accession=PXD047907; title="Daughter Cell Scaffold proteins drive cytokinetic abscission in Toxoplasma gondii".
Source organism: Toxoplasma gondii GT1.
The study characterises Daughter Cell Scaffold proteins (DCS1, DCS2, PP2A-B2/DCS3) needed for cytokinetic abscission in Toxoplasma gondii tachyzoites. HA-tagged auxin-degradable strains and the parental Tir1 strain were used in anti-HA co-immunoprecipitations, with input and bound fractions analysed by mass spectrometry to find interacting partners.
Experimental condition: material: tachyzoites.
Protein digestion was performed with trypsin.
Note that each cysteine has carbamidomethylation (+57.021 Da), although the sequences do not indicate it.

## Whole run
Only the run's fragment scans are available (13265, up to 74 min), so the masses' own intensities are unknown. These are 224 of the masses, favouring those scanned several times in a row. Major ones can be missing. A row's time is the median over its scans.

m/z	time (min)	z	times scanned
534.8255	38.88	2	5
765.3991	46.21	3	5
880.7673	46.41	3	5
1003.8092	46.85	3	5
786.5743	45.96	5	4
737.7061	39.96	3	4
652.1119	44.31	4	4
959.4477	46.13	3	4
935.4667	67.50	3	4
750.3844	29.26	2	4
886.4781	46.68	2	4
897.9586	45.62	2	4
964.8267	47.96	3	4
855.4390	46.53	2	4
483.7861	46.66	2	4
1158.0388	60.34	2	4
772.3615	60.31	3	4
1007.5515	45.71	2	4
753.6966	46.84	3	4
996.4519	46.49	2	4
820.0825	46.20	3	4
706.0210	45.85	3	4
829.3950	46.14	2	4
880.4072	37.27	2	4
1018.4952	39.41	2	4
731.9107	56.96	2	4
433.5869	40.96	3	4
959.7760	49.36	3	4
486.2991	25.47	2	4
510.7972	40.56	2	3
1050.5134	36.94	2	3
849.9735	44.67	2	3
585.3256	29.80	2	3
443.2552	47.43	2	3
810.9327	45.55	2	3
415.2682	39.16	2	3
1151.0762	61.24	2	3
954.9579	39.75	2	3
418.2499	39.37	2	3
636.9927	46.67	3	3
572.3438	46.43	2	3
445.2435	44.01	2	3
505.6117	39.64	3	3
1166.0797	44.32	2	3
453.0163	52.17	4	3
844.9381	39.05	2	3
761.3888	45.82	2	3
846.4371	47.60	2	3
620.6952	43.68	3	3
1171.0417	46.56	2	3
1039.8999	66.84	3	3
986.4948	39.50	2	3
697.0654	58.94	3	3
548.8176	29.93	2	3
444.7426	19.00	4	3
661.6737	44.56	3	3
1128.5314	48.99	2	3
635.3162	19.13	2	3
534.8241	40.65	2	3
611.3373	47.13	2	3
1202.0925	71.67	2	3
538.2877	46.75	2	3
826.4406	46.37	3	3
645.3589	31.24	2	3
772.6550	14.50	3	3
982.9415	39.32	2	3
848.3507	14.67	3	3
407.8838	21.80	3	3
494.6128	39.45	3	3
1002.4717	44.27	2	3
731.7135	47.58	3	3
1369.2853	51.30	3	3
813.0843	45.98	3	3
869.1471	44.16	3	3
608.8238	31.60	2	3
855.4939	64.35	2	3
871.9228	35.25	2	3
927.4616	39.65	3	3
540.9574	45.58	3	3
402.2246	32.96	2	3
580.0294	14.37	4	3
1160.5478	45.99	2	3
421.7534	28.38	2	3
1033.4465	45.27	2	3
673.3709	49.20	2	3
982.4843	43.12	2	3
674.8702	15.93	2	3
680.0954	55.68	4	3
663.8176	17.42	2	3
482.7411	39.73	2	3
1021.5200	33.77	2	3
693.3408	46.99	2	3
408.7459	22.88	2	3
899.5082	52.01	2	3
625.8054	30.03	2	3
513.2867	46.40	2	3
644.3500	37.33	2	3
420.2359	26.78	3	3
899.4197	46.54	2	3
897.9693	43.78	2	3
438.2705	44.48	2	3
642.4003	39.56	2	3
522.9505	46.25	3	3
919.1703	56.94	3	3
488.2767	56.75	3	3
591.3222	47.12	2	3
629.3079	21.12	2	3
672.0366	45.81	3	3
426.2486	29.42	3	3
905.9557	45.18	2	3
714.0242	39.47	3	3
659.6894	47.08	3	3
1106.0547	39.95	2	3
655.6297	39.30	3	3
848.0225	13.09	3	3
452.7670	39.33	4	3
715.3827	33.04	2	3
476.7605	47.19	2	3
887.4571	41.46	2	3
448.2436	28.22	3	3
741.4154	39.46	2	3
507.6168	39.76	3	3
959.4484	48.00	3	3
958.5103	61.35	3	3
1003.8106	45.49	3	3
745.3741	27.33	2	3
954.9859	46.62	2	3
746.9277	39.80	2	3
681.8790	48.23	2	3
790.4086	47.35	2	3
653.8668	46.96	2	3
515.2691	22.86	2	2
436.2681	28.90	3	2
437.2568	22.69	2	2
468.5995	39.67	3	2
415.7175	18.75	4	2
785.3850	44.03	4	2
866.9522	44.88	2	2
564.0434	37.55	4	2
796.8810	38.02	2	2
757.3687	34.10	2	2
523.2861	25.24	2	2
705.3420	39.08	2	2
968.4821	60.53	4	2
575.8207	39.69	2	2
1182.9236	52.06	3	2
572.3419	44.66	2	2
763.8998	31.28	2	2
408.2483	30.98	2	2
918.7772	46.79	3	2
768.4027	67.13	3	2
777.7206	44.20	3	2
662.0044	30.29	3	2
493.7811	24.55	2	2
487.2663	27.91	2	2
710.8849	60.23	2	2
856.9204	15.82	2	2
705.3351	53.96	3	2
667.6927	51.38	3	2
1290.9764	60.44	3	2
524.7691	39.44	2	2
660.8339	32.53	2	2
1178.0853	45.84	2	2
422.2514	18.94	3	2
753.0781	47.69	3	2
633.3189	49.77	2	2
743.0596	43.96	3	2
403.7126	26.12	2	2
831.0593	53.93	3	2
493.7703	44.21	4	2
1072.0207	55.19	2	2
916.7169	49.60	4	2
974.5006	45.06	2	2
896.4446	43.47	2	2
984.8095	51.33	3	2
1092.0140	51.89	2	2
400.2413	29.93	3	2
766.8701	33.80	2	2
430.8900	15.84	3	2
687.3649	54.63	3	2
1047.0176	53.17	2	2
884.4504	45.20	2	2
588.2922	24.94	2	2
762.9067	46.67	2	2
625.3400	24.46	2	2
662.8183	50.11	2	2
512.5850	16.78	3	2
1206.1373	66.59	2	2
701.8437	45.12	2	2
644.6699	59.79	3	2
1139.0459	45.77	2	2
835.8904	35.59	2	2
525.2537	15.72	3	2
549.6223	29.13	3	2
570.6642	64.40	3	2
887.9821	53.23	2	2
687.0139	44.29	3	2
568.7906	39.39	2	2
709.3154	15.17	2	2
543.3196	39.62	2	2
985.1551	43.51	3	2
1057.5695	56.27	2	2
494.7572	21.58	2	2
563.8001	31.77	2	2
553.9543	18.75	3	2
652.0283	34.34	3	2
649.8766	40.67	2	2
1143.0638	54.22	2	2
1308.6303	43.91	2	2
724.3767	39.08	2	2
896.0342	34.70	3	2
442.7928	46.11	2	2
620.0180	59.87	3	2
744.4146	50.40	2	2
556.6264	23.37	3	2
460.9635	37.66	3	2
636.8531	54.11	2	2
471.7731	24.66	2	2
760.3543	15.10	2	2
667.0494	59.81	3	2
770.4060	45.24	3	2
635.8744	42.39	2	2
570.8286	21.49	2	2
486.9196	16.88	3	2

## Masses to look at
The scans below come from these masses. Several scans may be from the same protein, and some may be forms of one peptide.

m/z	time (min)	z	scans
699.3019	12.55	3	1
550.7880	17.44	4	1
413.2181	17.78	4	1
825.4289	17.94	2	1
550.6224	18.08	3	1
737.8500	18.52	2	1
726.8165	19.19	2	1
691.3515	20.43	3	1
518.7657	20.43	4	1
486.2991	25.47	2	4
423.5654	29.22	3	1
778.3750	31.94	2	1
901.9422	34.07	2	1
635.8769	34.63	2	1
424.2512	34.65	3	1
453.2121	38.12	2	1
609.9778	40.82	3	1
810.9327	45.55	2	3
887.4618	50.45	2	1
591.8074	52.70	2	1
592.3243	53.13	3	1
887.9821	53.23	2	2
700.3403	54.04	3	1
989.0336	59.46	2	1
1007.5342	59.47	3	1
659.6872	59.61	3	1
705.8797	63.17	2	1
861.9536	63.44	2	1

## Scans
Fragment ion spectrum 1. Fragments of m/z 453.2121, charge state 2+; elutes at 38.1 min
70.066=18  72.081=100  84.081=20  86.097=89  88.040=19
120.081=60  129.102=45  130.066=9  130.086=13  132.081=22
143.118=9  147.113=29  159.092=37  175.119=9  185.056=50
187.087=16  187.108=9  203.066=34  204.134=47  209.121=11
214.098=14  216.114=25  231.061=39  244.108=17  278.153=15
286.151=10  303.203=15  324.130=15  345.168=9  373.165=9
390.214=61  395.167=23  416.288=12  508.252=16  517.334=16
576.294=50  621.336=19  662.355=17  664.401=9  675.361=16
Peak identities:
m/z 72.081: V immonium
m/z 84.081: K-NH3 immonium
m/z 88.040: a1
m/z 129.102: y1-H2O
m/z 130.086: y1-NH3
m/z 147.113: y1
m/z 159.092: W immonium
m/z 187.108: y2-NH3
m/z 203.066: a2
m/z 204.134: y2
m/z 216.114: int. WG-CO
m/z 231.061: b2
m/z 244.108: int. WG
m/z 373.165: int. WW
m/z 390.214: y3
m/z 576.294: y4
m/z 675.361: y5
Hits:
1. DDVWWGK (secure, 99%)
Protein: phosphoenolpyruvate carboxykinase (ATP) (TGGT1_289650, A0A125YIU7)

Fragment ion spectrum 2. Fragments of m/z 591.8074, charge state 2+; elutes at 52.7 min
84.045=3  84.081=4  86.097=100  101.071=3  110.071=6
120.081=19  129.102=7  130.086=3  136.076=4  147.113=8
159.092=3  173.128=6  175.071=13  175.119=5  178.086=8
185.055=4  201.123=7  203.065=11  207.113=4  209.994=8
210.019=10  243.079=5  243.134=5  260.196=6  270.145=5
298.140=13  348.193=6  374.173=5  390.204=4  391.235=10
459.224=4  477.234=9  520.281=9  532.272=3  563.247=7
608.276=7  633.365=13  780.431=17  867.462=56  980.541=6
Peak identities:
m/z 84.045: E-H2O immonium
m/z 84.081: K-NH3 immonium
m/z 86.097: L/I immonium
m/z 120.081: F immonium
m/z 129.102: y1-H2O
m/z 130.086: y1-NH3
m/z 147.113: y1
m/z 173.128: int. SI-CO
m/z 175.071: a2
m/z 185.055: b2-H2O
m/z 201.123: int. SI
m/z 203.065: b2
m/z 243.134: int. LE
m/z 260.196: y2
m/z 298.140: b3-H2O
m/z 348.193: int. ISF
m/z 374.173: int. LEM
m/z 390.204: int. FLE
m/z 391.235: y3
m/z 477.234: int. SFLE
m/z 520.281: y4
m/z 633.365: y5
m/z 780.431: y6
m/z 867.462: y7
m/z 980.541: y8
Hits:
1. DSISFLEMLK (secure, 99%)
Protein: phosphoenolpyruvate carboxykinase (ATP) (TGGT1_289650, A0A125YIU7)

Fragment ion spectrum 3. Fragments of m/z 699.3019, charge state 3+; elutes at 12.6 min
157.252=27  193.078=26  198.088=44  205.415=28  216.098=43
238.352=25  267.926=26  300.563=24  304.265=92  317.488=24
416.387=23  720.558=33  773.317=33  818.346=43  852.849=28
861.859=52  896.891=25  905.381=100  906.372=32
Peak identities:
m/z 198.088: b3-H2O
m/z 216.098: b3
m/z 773.317: b9-H2O
m/z 818.346: y14^2+
m/z 852.849: y15-H2O^2+
m/z 861.859: y15^2+
m/z 905.381: y16^2+
Hits:
1. GASASSSENVDEKEGENEEK (uncertain, 60%)
Protein: Transmembrane protein (TGGT1_209250, S7UJD0), if the peptide is right

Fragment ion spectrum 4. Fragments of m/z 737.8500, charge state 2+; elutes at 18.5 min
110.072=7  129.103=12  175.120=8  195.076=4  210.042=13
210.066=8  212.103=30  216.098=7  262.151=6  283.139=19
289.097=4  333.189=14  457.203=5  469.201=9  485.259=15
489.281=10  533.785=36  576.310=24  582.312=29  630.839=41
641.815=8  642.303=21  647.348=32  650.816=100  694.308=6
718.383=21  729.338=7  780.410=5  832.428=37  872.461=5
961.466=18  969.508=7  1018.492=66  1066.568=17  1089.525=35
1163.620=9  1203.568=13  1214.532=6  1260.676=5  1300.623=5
Peak identities:
m/z 175.120: y1
m/z 212.103: int. PN
m/z 262.151: y2
m/z 283.139: int. PNA
m/z 333.189: y3
m/z 457.203: b5
m/z 489.281: y5
m/z 576.310: y6
m/z 641.815: y14-H2O^2+
m/z 642.303: y14-NH3^2+
m/z 647.348: y7
m/z 650.816: y14^2+
m/z 718.383: y8
m/z 729.338: precursor-NH3^2+
m/z 832.428: y9
m/z 961.466: y10
m/z 1018.492: y11
m/z 1089.525: y12
m/z 1203.568: y13
m/z 1300.623: y14
Hits:
1. SSPNAGENAASGVASR (secure, 99%)
Protein: SANT domain-containing protein (TGGT1_237520, S7UR69)
Looks chimeric with: SQPPPPPAAAQGTTR [z=2] - b2 216.098, y9 872.461, y10 969.508, y11 1066.568, y12 1163.620, y13 1260.676

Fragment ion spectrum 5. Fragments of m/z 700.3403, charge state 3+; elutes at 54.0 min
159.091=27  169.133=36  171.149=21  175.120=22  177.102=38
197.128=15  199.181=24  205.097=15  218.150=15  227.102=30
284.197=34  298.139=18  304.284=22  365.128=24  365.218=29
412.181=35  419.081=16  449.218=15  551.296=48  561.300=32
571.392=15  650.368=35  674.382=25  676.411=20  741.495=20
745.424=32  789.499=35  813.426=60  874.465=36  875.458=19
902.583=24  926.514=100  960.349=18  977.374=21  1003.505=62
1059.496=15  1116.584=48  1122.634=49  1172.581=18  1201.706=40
Peak identities:
m/z 159.091: W immonium
m/z 177.102: a2
m/z 205.097: b2
m/z 218.150: y2
m/z 298.139: int. PEA
m/z 365.128: b3
m/z 365.218: y3
m/z 412.181: int. NPEA
m/z 449.218: int. YVW
m/z 551.296: y4
m/z 650.368: y5
m/z 813.426: y6
m/z 926.514: y7
m/z 960.349: b9-NH3
m/z 977.374: b9
m/z 1122.634: y9
Hits:
1. GFCSNPEANPVLYVWFAK (secure, 99%)
Protein: Splicing factor U2AF family SnRNP auxilary factor large subunit, RRM domain-containing protein (TGGT1_319850, S7UK80)
Looks chimeric with: LGIIEEAISELGR [z=2] - y1 175.120, b3 284.197, y5 561.300, y6 674.382, y7 745.424, y8 874.465, y9 1003.505, y10 1116.584

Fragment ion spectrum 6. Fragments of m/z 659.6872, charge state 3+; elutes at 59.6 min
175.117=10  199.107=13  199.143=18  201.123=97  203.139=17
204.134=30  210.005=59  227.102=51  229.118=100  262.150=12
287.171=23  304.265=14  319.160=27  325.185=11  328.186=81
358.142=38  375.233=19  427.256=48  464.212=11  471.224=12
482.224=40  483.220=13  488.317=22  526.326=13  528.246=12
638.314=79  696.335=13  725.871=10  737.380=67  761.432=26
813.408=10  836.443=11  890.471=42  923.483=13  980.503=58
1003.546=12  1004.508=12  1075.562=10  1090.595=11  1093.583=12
Peak identities:
m/z 175.117: y1
m/z 262.150: y2
m/z 375.233: y3
m/z 488.317: y4
m/z 761.432: y6
m/z 890.471: y7
m/z 1003.546: y8
m/z 1090.595: y9
Hits:
1. VSFAASPLNSLECLILSR (probable, 90%)
Protein: Leucine rich repeat-containing protein (TGRH88_019980, Q1JTF1)

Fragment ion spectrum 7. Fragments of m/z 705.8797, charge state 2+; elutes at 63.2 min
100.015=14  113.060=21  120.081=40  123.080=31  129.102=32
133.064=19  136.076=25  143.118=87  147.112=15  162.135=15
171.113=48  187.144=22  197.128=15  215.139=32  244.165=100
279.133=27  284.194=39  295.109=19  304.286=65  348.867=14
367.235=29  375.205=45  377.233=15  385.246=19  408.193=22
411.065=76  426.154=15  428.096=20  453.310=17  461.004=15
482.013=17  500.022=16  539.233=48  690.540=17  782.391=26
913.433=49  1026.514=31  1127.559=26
Peak identities:
m/z 129.102: y1-H2O
m/z 136.076: Y immonium
m/z 143.118: a2
m/z 147.112: y1
m/z 171.113: b2
m/z 187.144: int. LT-CO
m/z 197.128: int. LT-H2O
m/z 215.139: int. LT
m/z 244.165: y2
m/z 284.194: b3
m/z 295.109: int. MY
m/z 367.235: b4-H2O
m/z 375.205: y3
m/z 385.246: b4
m/z 408.193: int. MYL
m/z 426.154: int. MMY
m/z 539.233: int. LMMY
m/z 782.391: y6
m/z 913.433: y7
m/z 1026.514: y8
m/z 1127.559: y9
Hits:
1. GILTLMMYLMPK (secure, 99%)
Protein: phosphoenolpyruvate carboxykinase (ATP) (TGGT1_289650, A0A125YIU7)

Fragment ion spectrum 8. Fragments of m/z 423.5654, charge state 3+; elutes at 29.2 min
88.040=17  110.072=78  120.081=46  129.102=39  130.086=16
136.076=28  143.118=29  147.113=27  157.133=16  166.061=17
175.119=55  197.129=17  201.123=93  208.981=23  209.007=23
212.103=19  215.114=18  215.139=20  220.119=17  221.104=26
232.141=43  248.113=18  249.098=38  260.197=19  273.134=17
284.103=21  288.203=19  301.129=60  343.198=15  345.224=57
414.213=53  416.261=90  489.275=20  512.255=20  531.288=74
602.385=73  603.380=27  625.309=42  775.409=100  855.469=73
Peak identities:
m/z 88.040: D immonium
m/z 110.072: H immonium
m/z 136.076: Y immonium
m/z 175.119: y1
m/z 212.103: int. PN
m/z 215.114: y2-NH3
m/z 232.141: y2
m/z 273.134: int. YH-CO
m/z 301.129: int. YH
m/z 345.224: y3
m/z 414.213: b3
m/z 416.261: y4
m/z 531.288: y5
m/z 625.309: b5
m/z 855.469: y8
Hits:
1. IYHPNIDALGR (secure, 99%)
Protein: Ubiquitin-conjugating enzyme subfamily protein (TGGT1_304770, A0A125YYP0)

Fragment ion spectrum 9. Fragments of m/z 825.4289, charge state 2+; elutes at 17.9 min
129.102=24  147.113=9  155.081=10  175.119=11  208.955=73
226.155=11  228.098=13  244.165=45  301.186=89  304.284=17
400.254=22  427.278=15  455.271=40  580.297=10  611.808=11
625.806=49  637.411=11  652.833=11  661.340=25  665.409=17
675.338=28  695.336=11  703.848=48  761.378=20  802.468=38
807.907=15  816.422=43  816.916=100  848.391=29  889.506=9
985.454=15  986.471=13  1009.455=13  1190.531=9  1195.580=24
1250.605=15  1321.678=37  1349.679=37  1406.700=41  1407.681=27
Peak identities:
m/z 129.102: y1-H2O
m/z 147.113: y1
m/z 155.081: int. GP
m/z 226.155: y2-H2O
m/z 244.165: y2
m/z 301.186: y3
m/z 400.254: y4
m/z 427.278: a4
m/z 455.271: b4
m/z 625.806: b11^2+
m/z 637.411: a6
m/z 665.409: b6
m/z 675.338: b12^2+
m/z 695.336: b13-NH3^2+
m/z 703.848: b13^2+
m/z 802.468: b7
m/z 816.422: precursor-H2O^2+
m/z 816.916: precursor-NH3^2+
m/z 848.391: y8
m/z 889.506: b8
m/z 985.454: y9
m/z 1195.580: y11
m/z 1250.605: b11
m/z 1321.678: a12
m/z 1349.679: b12
m/z 1406.700: b13
Hits:
1. RGQLPLHSSCNVGPK (secure, 99%)
Protein: phosphoenolpyruvate carboxykinase (ATP) (TGGT1_289650, A0A125YIU7)

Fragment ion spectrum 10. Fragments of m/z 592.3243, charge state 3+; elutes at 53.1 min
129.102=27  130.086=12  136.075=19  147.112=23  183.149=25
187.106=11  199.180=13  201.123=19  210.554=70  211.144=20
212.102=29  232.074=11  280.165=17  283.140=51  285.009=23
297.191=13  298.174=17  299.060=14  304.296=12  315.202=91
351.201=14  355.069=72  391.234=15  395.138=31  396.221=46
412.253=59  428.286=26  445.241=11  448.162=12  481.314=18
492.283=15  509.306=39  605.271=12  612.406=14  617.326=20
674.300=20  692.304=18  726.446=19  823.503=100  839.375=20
Peak identities:
m/z 129.102: y1-H2O
m/z 130.086: y1-NH3
m/z 136.075: Y immonium
m/z 147.112: y1
m/z 183.149: int. PL-CO
m/z 201.123: y2-NH3
m/z 211.144: int. PL
m/z 212.102: int. PN
m/z 232.074: b2
m/z 283.140: int. PNA
m/z 297.191: y3-H2O
m/z 298.174: y3-NH3
m/z 315.202: y3
m/z 395.138: b3
m/z 396.221: int. IPNA
m/z 412.253: y8^2+
m/z 428.286: y4
m/z 445.241: int. AYPL
m/z 509.306: int. PNALL
m/z 605.271: b5
m/z 612.406: y6
m/z 674.300: b6-H2O
m/z 692.304: b6
m/z 726.446: y7
m/z 823.503: y8
m/z 839.375: b7
Hits:
1. CAYPLSFIPNALLPAK (secure, 99%)
Protein: phosphoenolpyruvate carboxykinase (ATP) (TGGT1_289650, A0A125YIU7)

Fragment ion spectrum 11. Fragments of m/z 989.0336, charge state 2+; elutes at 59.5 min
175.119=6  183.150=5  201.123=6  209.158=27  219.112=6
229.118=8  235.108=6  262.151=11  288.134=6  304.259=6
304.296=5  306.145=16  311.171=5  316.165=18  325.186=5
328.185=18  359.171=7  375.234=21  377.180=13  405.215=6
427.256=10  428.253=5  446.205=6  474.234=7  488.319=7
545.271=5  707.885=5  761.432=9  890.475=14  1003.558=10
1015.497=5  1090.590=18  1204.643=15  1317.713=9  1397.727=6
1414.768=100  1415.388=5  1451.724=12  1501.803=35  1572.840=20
The same neutral mass as scan 6, at another charge and at about the same time. Recurring here: that scan's y1, y2, y3, y4, y6, y7, y8 and y9.
Peak identities:
m/z 175.119: y1
m/z 201.123: int. SL
m/z 219.112: int. FA
m/z 235.108: int. SF
m/z 262.151: y2
m/z 288.134: int. SFA-H2O
m/z 306.145: int. SFA
m/z 316.165: b3-H2O
m/z 325.186: int. PLN
m/z 375.234: y3
m/z 377.180: int. SFAA
m/z 405.215: b4
m/z 428.253: int. LNSL
m/z 488.319: y4
m/z 545.271: b6-H2O
m/z 707.885: y12^2+
m/z 761.432: y6
m/z 890.475: y7
m/z 1003.558: y8
m/z 1090.590: y9
m/z 1204.643: y10
m/z 1317.713: y11
m/z 1414.768: y12
m/z 1501.803: y13
m/z 1572.840: y14
Hits:
1. VSFAASPLNSLECLILSR (secure, 99%)
Protein: Leucine rich repeat-containing protein (TGRH88_019980, Q1JTF1)

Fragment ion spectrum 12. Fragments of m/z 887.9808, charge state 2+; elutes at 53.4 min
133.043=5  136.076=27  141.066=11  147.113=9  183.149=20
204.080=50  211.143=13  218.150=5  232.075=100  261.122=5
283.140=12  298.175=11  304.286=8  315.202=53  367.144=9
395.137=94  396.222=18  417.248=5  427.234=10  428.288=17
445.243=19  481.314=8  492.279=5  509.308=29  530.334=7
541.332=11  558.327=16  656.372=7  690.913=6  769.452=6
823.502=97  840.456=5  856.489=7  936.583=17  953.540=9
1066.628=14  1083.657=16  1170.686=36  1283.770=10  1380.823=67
Same neutral mass as scan 10, at another charge and at about the same time. The peaks in common include that scan's b2, b3, y1, y3, y4 and y8.
Peak identities:
m/z 133.043: a1
m/z 136.076: Y immonium
m/z 147.113: y1
m/z 183.149: int. PL-CO
m/z 204.080: a2
m/z 211.143: int. PL
m/z 218.150: y2
m/z 232.075: b2
m/z 261.122: int. YP
m/z 283.140: int. PNA
m/z 298.175: y3-NH3
m/z 315.202: y3
m/z 367.144: a3
m/z 395.137: b3
m/z 396.222: int. IPNA
m/z 428.288: y4
m/z 445.243: int. AYPL
m/z 509.308: int. PNALL
m/z 558.327: int. PLSFI
m/z 690.913: y13^2+
m/z 823.502: y8
m/z 936.583: y9
m/z 1066.628: y10-NH3
m/z 1083.657: y10
m/z 1170.686: y11
m/z 1283.770: y12
m/z 1380.823: y13
Hits:
1. CAYPLSFIPNALLPAK (secure, 99%)
Protein: phosphoenolpyruvate carboxykinase (ATP) (TGGT1_289650, A0A125YIU7)

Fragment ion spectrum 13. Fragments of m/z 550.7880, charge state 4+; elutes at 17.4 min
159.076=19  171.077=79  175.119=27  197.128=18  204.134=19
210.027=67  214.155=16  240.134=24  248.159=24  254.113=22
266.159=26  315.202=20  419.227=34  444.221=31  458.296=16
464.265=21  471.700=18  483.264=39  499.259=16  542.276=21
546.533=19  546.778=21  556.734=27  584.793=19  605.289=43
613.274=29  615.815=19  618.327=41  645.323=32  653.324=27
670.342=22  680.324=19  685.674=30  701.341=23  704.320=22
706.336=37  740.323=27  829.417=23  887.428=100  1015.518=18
Peak identities:
m/z 240.134: b2-NH3
m/z 248.159: y2
m/z 444.221: y8^2+
m/z 458.296: y4
m/z 499.259: y9-H2O^2+
m/z 546.533: precursor-NH3^4+
m/z 546.778: precursor-NH3^4+ iso1
m/z 584.793: b10-NH3^2+
m/z 618.327: y5
m/z 645.323: y11^2+
m/z 653.324: b6-NH3
m/z 670.342: b6
m/z 887.428: y8
m/z 1015.518: y9
Hits:
1. KQIDANLQHHKPGDCPLTK (probable, 90%)
Protein: phosphoenolpyruvate carboxykinase (ATP) (TGGT1_289650, A0A125YIU7)

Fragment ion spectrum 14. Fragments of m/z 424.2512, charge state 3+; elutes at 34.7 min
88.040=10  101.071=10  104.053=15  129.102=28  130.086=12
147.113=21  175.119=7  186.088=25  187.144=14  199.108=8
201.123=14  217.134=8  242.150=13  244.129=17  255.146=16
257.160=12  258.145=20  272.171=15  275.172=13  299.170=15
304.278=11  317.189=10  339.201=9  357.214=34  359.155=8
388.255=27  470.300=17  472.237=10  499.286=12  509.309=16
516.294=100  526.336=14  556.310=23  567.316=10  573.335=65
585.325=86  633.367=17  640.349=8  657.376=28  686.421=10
Peak identities:
m/z 88.040: D immonium
m/z 101.071: Q immonium
m/z 129.102: y1-H2O
m/z 130.086: y1-NH3
m/z 147.113: y1
m/z 186.088: int. GQ
m/z 242.150: int. QL
m/z 244.129: b2
m/z 257.160: y2-H2O
m/z 258.145: y2-NH3
m/z 275.172: y2
m/z 299.170: int. LGQ
m/z 339.201: b3-H2O
m/z 357.214: b3
m/z 388.255: y3
m/z 470.300: b4
m/z 499.286: y4-NH3
m/z 556.310: y5-NH3
m/z 567.316: b5-H2O
m/z 573.335: y5
m/z 585.325: b5
m/z 686.421: y6
Hits:
1. KDILDLGQLQK (secure, 99%)
Protein: phosphoenolpyruvate carboxykinase (ATP) (TGGT1_289650, A0A125YIU7)

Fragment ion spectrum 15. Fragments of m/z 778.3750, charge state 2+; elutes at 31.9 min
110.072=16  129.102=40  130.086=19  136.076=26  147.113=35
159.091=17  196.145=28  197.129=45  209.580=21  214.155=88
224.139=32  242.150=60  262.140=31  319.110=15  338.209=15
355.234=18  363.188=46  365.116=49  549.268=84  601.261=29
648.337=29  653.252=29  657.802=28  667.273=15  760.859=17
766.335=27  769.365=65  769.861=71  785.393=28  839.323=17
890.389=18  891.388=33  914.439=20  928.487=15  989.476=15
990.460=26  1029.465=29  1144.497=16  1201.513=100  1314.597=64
Peak identities:
m/z 110.072: H immonium
m/z 129.102: y1-H2O
m/z 130.086: y1-NH3
m/z 147.113: y1
m/z 159.091: W immonium
m/z 214.155: a2
m/z 224.139: b2-H2O
m/z 242.150: b2
m/z 262.140: y2
m/z 338.209: b3-NH3
m/z 355.234: b3
m/z 363.188: y3
m/z 549.268: y4
m/z 601.261: y10^2+
m/z 648.337: y5
m/z 657.802: y11^2+
m/z 769.365: precursor-H2O^2+
m/z 769.861: precursor-NH3^2+
m/z 785.393: y6
m/z 891.388: b8-NH3
m/z 914.439: y7
m/z 989.476: b9-H2O
m/z 990.460: b9-NH3
m/z 1029.465: y8
m/z 1144.497: y9
m/z 1201.513: y10
m/z 1314.597: y11
Hits:
1. QLIGDDEHVWTDK (secure, 99%)
Protein: phosphoenolpyruvate carboxykinase (ATP) (TGGT1_289650, A0A125YIU7)

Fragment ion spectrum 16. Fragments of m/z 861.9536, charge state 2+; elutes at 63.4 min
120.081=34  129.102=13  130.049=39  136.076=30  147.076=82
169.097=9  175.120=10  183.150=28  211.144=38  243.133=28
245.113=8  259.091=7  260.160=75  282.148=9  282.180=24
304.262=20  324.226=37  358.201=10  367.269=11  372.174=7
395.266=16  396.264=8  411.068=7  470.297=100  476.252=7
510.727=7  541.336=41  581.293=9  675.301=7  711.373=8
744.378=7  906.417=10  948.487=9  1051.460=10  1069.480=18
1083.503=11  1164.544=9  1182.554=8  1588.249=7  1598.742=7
Peak identities:
m/z 120.081: F immonium
m/z 130.049: y1-NH3
m/z 136.076: Y immonium
m/z 147.076: y1
m/z 169.097: int. AP
m/z 183.150: int. PL-CO
m/z 211.144: int. PL
m/z 243.133: b2
m/z 259.091: int. EE
m/z 260.160: y2
m/z 282.180: int. IAP
m/z 324.226: int. PLL
m/z 372.174: b3
m/z 395.266: int. IAPL
m/z 470.297: y4
m/z 476.252: int. AQYI
m/z 541.336: y5
m/z 906.417: b8
m/z 1051.460: b9-H2O
m/z 1069.480: b9
m/z 1164.544: b10-H2O
m/z 1182.554: b10
Hits:
1. LEETSFAQYIAPLLQ (secure, 99%)
Protein: Splicing factor U2AF family SnRNP auxilary factor large subunit, RRM domain-containing protein (TGGT1_319850, S7UK80)

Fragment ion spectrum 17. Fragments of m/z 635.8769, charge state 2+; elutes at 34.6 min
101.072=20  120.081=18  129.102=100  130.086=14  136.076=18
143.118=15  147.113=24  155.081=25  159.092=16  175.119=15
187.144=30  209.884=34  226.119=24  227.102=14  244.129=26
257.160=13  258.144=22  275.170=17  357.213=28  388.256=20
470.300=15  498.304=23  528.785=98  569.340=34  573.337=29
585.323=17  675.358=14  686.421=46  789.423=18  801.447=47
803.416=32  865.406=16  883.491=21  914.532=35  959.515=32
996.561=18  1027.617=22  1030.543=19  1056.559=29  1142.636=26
The same neutral mass as scan 14, in a different charge state and at about the same time. Recurring here: that scan's b3, b4, b5, y1, y2, y3, y5 and y6.
Peak identities:
m/z 101.072: Q immonium
m/z 129.102: y1-H2O
m/z 130.086: y1-NH3
m/z 147.113: y1
m/z 226.119: b2-H2O
m/z 227.102: b2-NH3
m/z 244.129: b2
m/z 257.160: y2-H2O
m/z 258.144: y2-NH3
m/z 275.170: y2
m/z 357.213: b3
m/z 388.256: y3
m/z 470.300: b4
m/z 498.304: y4-H2O
m/z 573.337: y5
m/z 585.323: b5
m/z 686.421: y6
m/z 801.447: y7
m/z 883.491: b8
m/z 914.532: y8
m/z 1027.617: y9
m/z 1142.636: y10
Hits:
1. KDILDLGQLQK (secure, 99%)
Protein: phosphoenolpyruvate carboxykinase (ATP) (TGGT1_289650, A0A125YIU7)
Looks chimeric with: TLPGVQQLCVR [z=2] - y1 175.119, y5 675.358, y6 803.416, y8 959.515, y9 1056.559

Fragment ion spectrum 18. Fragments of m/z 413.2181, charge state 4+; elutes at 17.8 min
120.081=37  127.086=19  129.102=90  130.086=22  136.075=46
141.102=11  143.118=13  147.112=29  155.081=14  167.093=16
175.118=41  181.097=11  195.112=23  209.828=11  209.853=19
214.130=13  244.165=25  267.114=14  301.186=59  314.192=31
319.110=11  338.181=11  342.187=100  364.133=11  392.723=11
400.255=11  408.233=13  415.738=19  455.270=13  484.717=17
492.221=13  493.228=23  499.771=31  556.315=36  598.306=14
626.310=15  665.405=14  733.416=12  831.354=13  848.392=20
Same neutral mass as scan 9, in a different charge state and at about the same time. The peaks in common include that scan's b4, b6, y1, y2, y3, y4 and y8.
Peak identities:
m/z 127.086: int. GP-CO
m/z 129.102: y1-H2O
m/z 130.086: y1-NH3
m/z 147.112: y1
m/z 155.081: int. GP
m/z 214.130: b2
m/z 244.165: y2
m/z 301.186: y3
m/z 314.192: a3
m/z 338.181: int. LHS
m/z 342.187: b3
m/z 400.255: y4
m/z 455.270: b4
m/z 484.717: y9-NH3^2+
m/z 493.228: y9^2+
m/z 665.405: b6
m/z 848.392: y8
Hits:
1. RGQLPLHSSCNVGPK (secure, 99%)
Protein: phosphoenolpyruvate carboxykinase (ATP) (TGGT1_289650, A0A125YIU7)

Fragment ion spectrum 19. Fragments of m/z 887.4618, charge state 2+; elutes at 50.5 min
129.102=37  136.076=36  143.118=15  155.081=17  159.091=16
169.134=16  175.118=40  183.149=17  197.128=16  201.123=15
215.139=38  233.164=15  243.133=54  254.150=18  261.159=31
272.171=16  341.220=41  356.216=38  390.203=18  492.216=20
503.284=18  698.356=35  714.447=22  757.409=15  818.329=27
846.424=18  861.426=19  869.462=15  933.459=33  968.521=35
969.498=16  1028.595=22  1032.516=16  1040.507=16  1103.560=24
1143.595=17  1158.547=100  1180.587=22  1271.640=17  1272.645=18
Peak identities:
m/z 129.102: y1-H2O
m/z 136.076: Y immonium
m/z 215.139: a2
m/z 243.133: b2
m/z 341.220: y3
m/z 356.216: b3
m/z 390.203: int. ELF
m/z 503.284: b4
m/z 698.356: y6
m/z 861.426: y7
m/z 1158.547: y10
m/z 1271.640: y11
m/z 1272.645: y11 iso1
Hits:
1. LELFLPEAYPMEPPK (secure, 99%)
Protein: Ubiquitin-conjugating enzyme subfamily protein (TGGT1_304770, A0A125YYP0)

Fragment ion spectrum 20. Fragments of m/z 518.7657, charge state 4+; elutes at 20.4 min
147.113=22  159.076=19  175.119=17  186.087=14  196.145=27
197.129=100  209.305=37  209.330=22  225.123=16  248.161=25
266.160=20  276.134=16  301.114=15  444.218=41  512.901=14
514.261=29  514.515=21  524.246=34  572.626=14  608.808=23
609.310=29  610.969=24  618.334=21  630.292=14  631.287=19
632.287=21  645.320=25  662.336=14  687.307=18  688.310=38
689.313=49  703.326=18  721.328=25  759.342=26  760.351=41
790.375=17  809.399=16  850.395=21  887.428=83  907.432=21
Compared with scan 13, this peptide measures about 128.09 Da lighter. Shared peaks include that scan's y2, y5, y8, y8^2+ and y11^2+.
Peak identities:
m/z 147.113: y1
m/z 225.123: b2-NH3
m/z 248.161: y2
m/z 301.114: int. DAN
m/z 444.218: y8^2+
m/z 514.261: precursor-H2O^4+
m/z 514.515: precursor-H2O^4+ iso1
m/z 524.246: b5-H2O
m/z 572.626: y15^3+
m/z 610.969: y16^3+
m/z 618.334: y5
m/z 645.320: y11^2+
m/z 790.375: y7
m/z 887.428: y8
m/z 907.432: y16-NH3^2+
Hits:
1. QIDANLQHHKPGDCPLTK (probable, 90%)
Protein: phosphoenolpyruvate carboxykinase (ATP) (TGGT1_289650, A0A125YIU7)

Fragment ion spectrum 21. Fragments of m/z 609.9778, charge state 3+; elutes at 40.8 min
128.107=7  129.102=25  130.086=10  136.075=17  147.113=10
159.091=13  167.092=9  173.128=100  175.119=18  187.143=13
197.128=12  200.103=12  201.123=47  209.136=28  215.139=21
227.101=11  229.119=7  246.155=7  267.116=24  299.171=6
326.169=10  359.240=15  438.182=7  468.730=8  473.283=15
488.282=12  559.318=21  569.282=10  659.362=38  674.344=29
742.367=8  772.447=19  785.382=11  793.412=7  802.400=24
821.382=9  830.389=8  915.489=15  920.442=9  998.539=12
Peak identities:
m/z 159.091: W immonium
m/z 175.119: y1
m/z 201.123: a2
m/z 229.119: b2
m/z 299.171: int. NAI
m/z 359.240: y3
m/z 473.283: y4
m/z 659.362: y5
m/z 772.447: y6
m/z 830.389: b7
m/z 998.539: y8
Hits:
1. DLSKEQEPEIWNAIR (secure, 99%)
Protein: phosphoenolpyruvate carboxykinase (ATP) (TGGT1_289650, A0A125YIU7)

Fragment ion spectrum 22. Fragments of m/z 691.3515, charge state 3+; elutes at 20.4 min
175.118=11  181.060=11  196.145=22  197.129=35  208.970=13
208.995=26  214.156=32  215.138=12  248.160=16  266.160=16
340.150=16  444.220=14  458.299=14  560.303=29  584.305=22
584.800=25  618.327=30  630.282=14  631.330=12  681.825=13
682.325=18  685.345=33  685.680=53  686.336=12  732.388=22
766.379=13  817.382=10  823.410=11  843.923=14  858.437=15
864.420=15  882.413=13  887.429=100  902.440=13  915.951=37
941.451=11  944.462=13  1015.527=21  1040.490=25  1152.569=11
The same neutral mass as scan 20, in a different charge state and at about the same time. The peaks in common include that scan's y2, y5, y8 and y8^2+.
Peak identities:
m/z 197.129: int. LT-H2O
m/z 214.156: a2
m/z 215.138: int. LT
m/z 248.160: y2
m/z 266.160: int. HK
m/z 340.150: b3-NH3
m/z 444.220: y8^2+
m/z 458.299: y4
m/z 584.305: b10-H2O^2+
m/z 584.800: b10-NH3^2+
m/z 618.327: y5
m/z 685.345: precursor-H2O^3+
m/z 685.680: precursor-NH3^3+
m/z 766.379: b7-NH3
m/z 858.437: y15^2+
m/z 887.429: y8
m/z 902.440: b8-H2O
m/z 915.951: y16^2+
m/z 1015.527: y9
m/z 1040.490: b9-NH3
Hits:
1. QIDANLQHHKPGDCPLTK (probable, 90%)
Protein: phosphoenolpyruvate carboxykinase (ATP) (TGGT1_289650, A0A125YIU7)

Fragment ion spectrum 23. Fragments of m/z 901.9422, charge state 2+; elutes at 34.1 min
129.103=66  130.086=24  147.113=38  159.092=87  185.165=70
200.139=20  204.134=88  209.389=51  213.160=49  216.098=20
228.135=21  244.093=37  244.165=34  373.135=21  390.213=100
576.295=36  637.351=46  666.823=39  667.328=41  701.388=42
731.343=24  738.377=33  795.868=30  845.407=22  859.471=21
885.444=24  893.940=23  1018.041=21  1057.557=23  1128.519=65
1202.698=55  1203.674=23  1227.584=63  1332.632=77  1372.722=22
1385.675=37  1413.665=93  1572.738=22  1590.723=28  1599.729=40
Compared with scan 1, this peptide measures about 897.46 Da heavier. The peaks in common include scan 1's y1, y2, y3 and y4. Shifted by that mass: scan 1's b2 to 1128.519 (b10 here).
Peak identities:
m/z 129.103: y1-H2O
m/z 130.086: y1-NH3
m/z 147.113: y1
m/z 159.092: W immonium
m/z 185.165: a2
m/z 204.134: y2
m/z 213.160: b2
m/z 390.213: y3
m/z 576.295: y4
m/z 666.823: y11^2+
m/z 667.328: y11^2+ iso1
m/z 731.343: y12^2+
m/z 795.868: y13^2+
m/z 845.407: y14^2+
m/z 1128.519: b10
m/z 1227.584: b11
m/z 1332.632: y11
m/z 1385.675: a12
m/z 1413.665: b12
m/z 1590.723: y13
m/z 1599.729: b13
Hits:
1. IVEEPSSRDDVWWGK (secure, 99%)
Protein: phosphoenolpyruvate carboxykinase (ATP) (TGGT1_289650, A0A125YIU7)

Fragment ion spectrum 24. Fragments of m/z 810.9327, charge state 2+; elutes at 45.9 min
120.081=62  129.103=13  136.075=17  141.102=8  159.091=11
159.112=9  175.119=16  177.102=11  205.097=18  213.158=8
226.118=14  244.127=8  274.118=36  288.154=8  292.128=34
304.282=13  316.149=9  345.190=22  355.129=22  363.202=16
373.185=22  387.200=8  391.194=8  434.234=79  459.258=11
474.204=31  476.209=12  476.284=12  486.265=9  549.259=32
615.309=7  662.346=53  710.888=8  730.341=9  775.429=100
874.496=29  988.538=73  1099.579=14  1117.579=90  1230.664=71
Peak identities:
m/z 120.081: F immonium
m/z 175.119: y1
m/z 177.102: a2
m/z 205.097: b2
m/z 213.158: int. VL
m/z 226.118: int. GSV-H2O
m/z 244.127: int. GSV
m/z 274.118: b3-H2O
m/z 292.128: b3
m/z 363.202: a4
m/z 373.185: b4-H2O
m/z 391.194: b4
m/z 434.234: y4
m/z 486.265: b5-H2O
m/z 549.259: y5
m/z 615.309: b6-H2O
m/z 662.346: y6
m/z 730.341: b7-NH3
m/z 775.429: y7
m/z 874.496: y8
m/z 988.538: y9
m/z 1099.579: y10-H2O
m/z 1117.579: y10
m/z 1230.664: y11
Hits:
1. FGSVLENVIIDGTTR (secure, 99%)
Protein: phosphoenolpyruvate carboxykinase (ATP) (TGGT1_289650, A0A125YIU7)

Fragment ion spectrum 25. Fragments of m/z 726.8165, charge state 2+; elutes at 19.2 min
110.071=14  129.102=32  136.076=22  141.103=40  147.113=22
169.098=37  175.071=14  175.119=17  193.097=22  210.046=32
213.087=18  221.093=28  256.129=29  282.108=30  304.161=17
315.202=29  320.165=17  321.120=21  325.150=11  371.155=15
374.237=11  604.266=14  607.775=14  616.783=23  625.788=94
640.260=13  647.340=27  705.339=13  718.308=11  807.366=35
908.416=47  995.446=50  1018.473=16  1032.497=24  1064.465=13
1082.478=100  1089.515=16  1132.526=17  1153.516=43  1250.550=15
Peak identities:
m/z 129.102: y1-H2O
m/z 141.103: int. PA-CO
m/z 147.113: y1
m/z 169.098: int. PA
m/z 175.071: a2
m/z 256.129: int. SPA
m/z 282.108: b3-H2O
m/z 371.155: b4
m/z 374.237: y3
m/z 616.783: y12-H2O^2+
m/z 625.788: y12^2+
m/z 647.340: y6
m/z 718.308: precursor-NH3^2+
m/z 807.366: y7
m/z 908.416: y8
m/z 995.446: y9
m/z 1064.465: y10-H2O
m/z 1082.478: y10
m/z 1153.516: y11
Hits:
1. DSPASSTCGSENLK (secure, 99%)
Protein: Leucine rich repeat-containing protein (TGRH88_019980, Q1JTF1)

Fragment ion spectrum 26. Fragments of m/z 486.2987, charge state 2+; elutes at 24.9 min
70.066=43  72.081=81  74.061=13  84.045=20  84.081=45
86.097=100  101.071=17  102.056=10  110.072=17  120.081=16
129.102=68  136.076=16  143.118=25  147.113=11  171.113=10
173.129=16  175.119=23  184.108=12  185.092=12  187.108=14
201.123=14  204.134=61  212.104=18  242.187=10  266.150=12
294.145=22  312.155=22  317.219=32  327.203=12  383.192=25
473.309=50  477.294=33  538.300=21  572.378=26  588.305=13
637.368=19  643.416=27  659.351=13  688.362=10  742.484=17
Peak identities: no assignments
Hits: no reliable match

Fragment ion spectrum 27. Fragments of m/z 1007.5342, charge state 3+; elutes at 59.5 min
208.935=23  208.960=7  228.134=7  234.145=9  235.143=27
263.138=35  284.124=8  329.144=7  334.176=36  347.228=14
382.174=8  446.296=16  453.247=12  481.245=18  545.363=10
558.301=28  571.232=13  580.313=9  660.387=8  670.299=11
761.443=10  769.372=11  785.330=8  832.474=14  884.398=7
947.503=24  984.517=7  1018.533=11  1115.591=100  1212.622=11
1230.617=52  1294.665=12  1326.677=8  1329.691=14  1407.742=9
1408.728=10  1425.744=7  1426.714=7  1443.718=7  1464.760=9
Peak identities:
m/z 228.134: int. VQ
m/z 234.145: y2
m/z 235.143: a2
m/z 263.138: b2
m/z 284.124: int. DPA
m/z 329.144: int. NVD
m/z 334.176: b3
m/z 347.228: y3
m/z 382.174: int. YAF
m/z 446.296: y4
m/z 453.247: a4
m/z 481.245: b4
m/z 545.363: y5
m/z 558.301: y11^2+
m/z 571.232: int. PADATD
m/z 580.313: b5
m/z 660.387: y6
m/z 761.443: y7
m/z 832.474: y8
m/z 947.503: y9
m/z 1018.533: y10
m/z 1115.591: y11
m/z 1212.622: y12-H2O
m/z 1230.617: y12
m/z 1294.665: b11
m/z 1329.691: y13
m/z 1407.742: b12
m/z 1426.714: y14-NH3
m/z 1443.718: y14
m/z 1464.760: b13
Hits:
1. VYAFVQETLKDLGLNVDPADATDVVLSK (secure, 99%)
Protein: Uncharacterized protein (TGGT1_237880, S7UHI7)

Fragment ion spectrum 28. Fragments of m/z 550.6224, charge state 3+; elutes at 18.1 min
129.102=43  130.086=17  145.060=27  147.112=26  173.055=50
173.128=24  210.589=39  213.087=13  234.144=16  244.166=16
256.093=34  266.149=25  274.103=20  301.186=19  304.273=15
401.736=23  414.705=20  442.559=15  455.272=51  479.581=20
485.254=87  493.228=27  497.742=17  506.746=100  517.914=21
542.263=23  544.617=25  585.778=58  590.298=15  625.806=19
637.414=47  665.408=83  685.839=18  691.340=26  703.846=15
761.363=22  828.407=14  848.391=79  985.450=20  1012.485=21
The same neutral mass as scan 18, at another charge and at about the same time. The peaks in common include that scan's b4, b6, y1, y2, y3, y8 and y9^2+.
Peak identities:
m/z 129.102: y1-H2O
m/z 130.086: y1-NH3
m/z 147.112: y1
m/z 244.166: y2
m/z 301.186: y3
m/z 401.736: b7^2+
m/z 455.272: b4
m/z 479.581: y13^3+
m/z 493.228: y9^2+
m/z 544.617: precursor-H2O^3+
m/z 625.806: b11^2+
m/z 637.414: a6
m/z 665.408: b6
m/z 703.846: b13^2+
m/z 761.363: y7
m/z 848.391: y8
m/z 985.450: y9
Hits:
1. RGQLPLHSSCNVGPK (secure, 99%)
Protein: phosphoenolpyruvate carboxykinase (ATP) (TGGT1_289650, A0A125YIU7)

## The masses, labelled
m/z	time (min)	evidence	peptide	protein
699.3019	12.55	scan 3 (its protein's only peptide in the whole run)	GASASSSENVDEKEGENEEK (uncertain)	Transmembrane protein (S7UJD0), if the peptide is right (rests on one peptide)
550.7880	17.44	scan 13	KQIDANLQHHKPGDCPLTK	phosphoenolpyruvate carboxykinase (ATP) (A0A125YIU7)
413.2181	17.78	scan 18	RGQLPLHSSCNVGPK	phosphoenolpyruvate carboxykinase (ATP) (A0A125YIU7)
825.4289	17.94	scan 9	RGQLPLHSSCNVGPK	phosphoenolpyruvate carboxykinase (ATP) (A0A125YIU7)
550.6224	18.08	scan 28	RGQLPLHSSCNVGPK	phosphoenolpyruvate carboxykinase (ATP) (A0A125YIU7)
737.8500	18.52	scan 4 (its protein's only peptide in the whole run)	SSPNAGENAASGVASR	SANT domain-containing protein (S7UR69) (rests on one peptide)
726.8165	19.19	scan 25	DSPASSTCGSENLK	Leucine rich repeat-containing protein (Q1JTF1)
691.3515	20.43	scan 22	QIDANLQHHKPGDCPLTK	phosphoenolpyruvate carboxykinase (ATP) (A0A125YIU7)
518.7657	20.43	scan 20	QIDANLQHHKPGDCPLTK	phosphoenolpyruvate carboxykinase (ATP) (A0A125YIU7)
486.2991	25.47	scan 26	no label	-
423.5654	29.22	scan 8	IYHPNIDALGR	Ubiquitin-conjugating enzyme subfamily protein (A0A125YYP0)
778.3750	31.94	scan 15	QLIGDDEHVWTDK	phosphoenolpyruvate carboxykinase (ATP) (A0A125YIU7)
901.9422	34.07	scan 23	IVEEPSSRDDVWWGK	phosphoenolpyruvate carboxykinase (ATP) (A0A125YIU7)
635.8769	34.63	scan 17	KDILDLGQLQK	phosphoenolpyruvate carboxykinase (ATP) (A0A125YIU7)
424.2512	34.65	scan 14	KDILDLGQLQK	phosphoenolpyruvate carboxykinase (ATP) (A0A125YIU7)
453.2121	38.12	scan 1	DDVWWGK	phosphoenolpyruvate carboxykinase (ATP) (A0A125YIU7)
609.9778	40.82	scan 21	DLSKEQEPEIWNAIR	phosphoenolpyruvate carboxykinase (ATP) (A0A125YIU7)
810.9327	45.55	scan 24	FGSVLENVIIDGTTR	phosphoenolpyruvate carboxykinase (ATP) (A0A125YIU7)
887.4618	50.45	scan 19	LELFLPEAYPMEPPK	Ubiquitin-conjugating enzyme subfamily protein (A0A125YYP0)
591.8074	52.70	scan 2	DSISFLEMLK	phosphoenolpyruvate carboxykinase (ATP) (A0A125YIU7)
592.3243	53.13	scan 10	CAYPLSFIPNALLPAK	phosphoenolpyruvate carboxykinase (ATP) (A0A125YIU7)
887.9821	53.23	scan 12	CAYPLSFIPNALLPAK	phosphoenolpyruvate carboxykinase (ATP) (A0A125YIU7)
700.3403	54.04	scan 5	GFCSNPEANPVLYVWFAK	Splicing factor U2AF family SnRNP auxilary factor large subunit, RRM domain-containing protein (S7UK80)
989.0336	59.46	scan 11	VSFAASPLNSLECLILSR	Leucine rich repeat-containing protein (Q1JTF1)
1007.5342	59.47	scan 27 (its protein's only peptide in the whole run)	VYAFVQETLKDLGLNVDPADATDVVLSK	Uncharacterized protein (S7UHI7) (rests on one peptide)
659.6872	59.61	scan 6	VSFAASPLNSLECLILSR	Leucine rich repeat-containing protein (Q1JTF1)
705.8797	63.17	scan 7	GILTLMMYLMPK	phosphoenolpyruvate carboxykinase (ATP) (A0A125YIU7)
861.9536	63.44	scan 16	LEETSFAQYIAPLLQ	Splicing factor U2AF family SnRNP auxilary factor large subunit, RRM domain-containing protein (S7UK80)

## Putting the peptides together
- Scans 1, 2, 7, 9, 10, 12, 13, 14, 15, 17, 18, 20, 21, 22, 23, 24 and 28: 12 peptides of phosphoenolpyruvate carboxykinase (ATP) (TGGT1_289650, A0A125YIU7). These scans cover residues 107-146, 209-223, 345-371, 395-407, 422-451 and 466-481 of its 677 residues.
- Scans 5 and 16: 2 peptides of Splicing factor U2AF family SnRNP auxilary factor large subunit, RRM domain-containing protein (TGGT1_319850, S7UK80). These scans cover residues 297-314 and 481-495 of its 495 residues.
- Scans 6, 11 and 25: 2 peptides of Leucine rich repeat-containing protein (TGRH88_019980, Q1JTF1). These scans cover residues 277-290 and 485-502 of its 774 residues.
- Scans 8 and 19: 2 peptides of Ubiquitin-conjugating enzyme subfamily protein (TGGT1_304770, A0A125YYP0). These scans cover residues 53-67 and 74-84 of its 155 residues.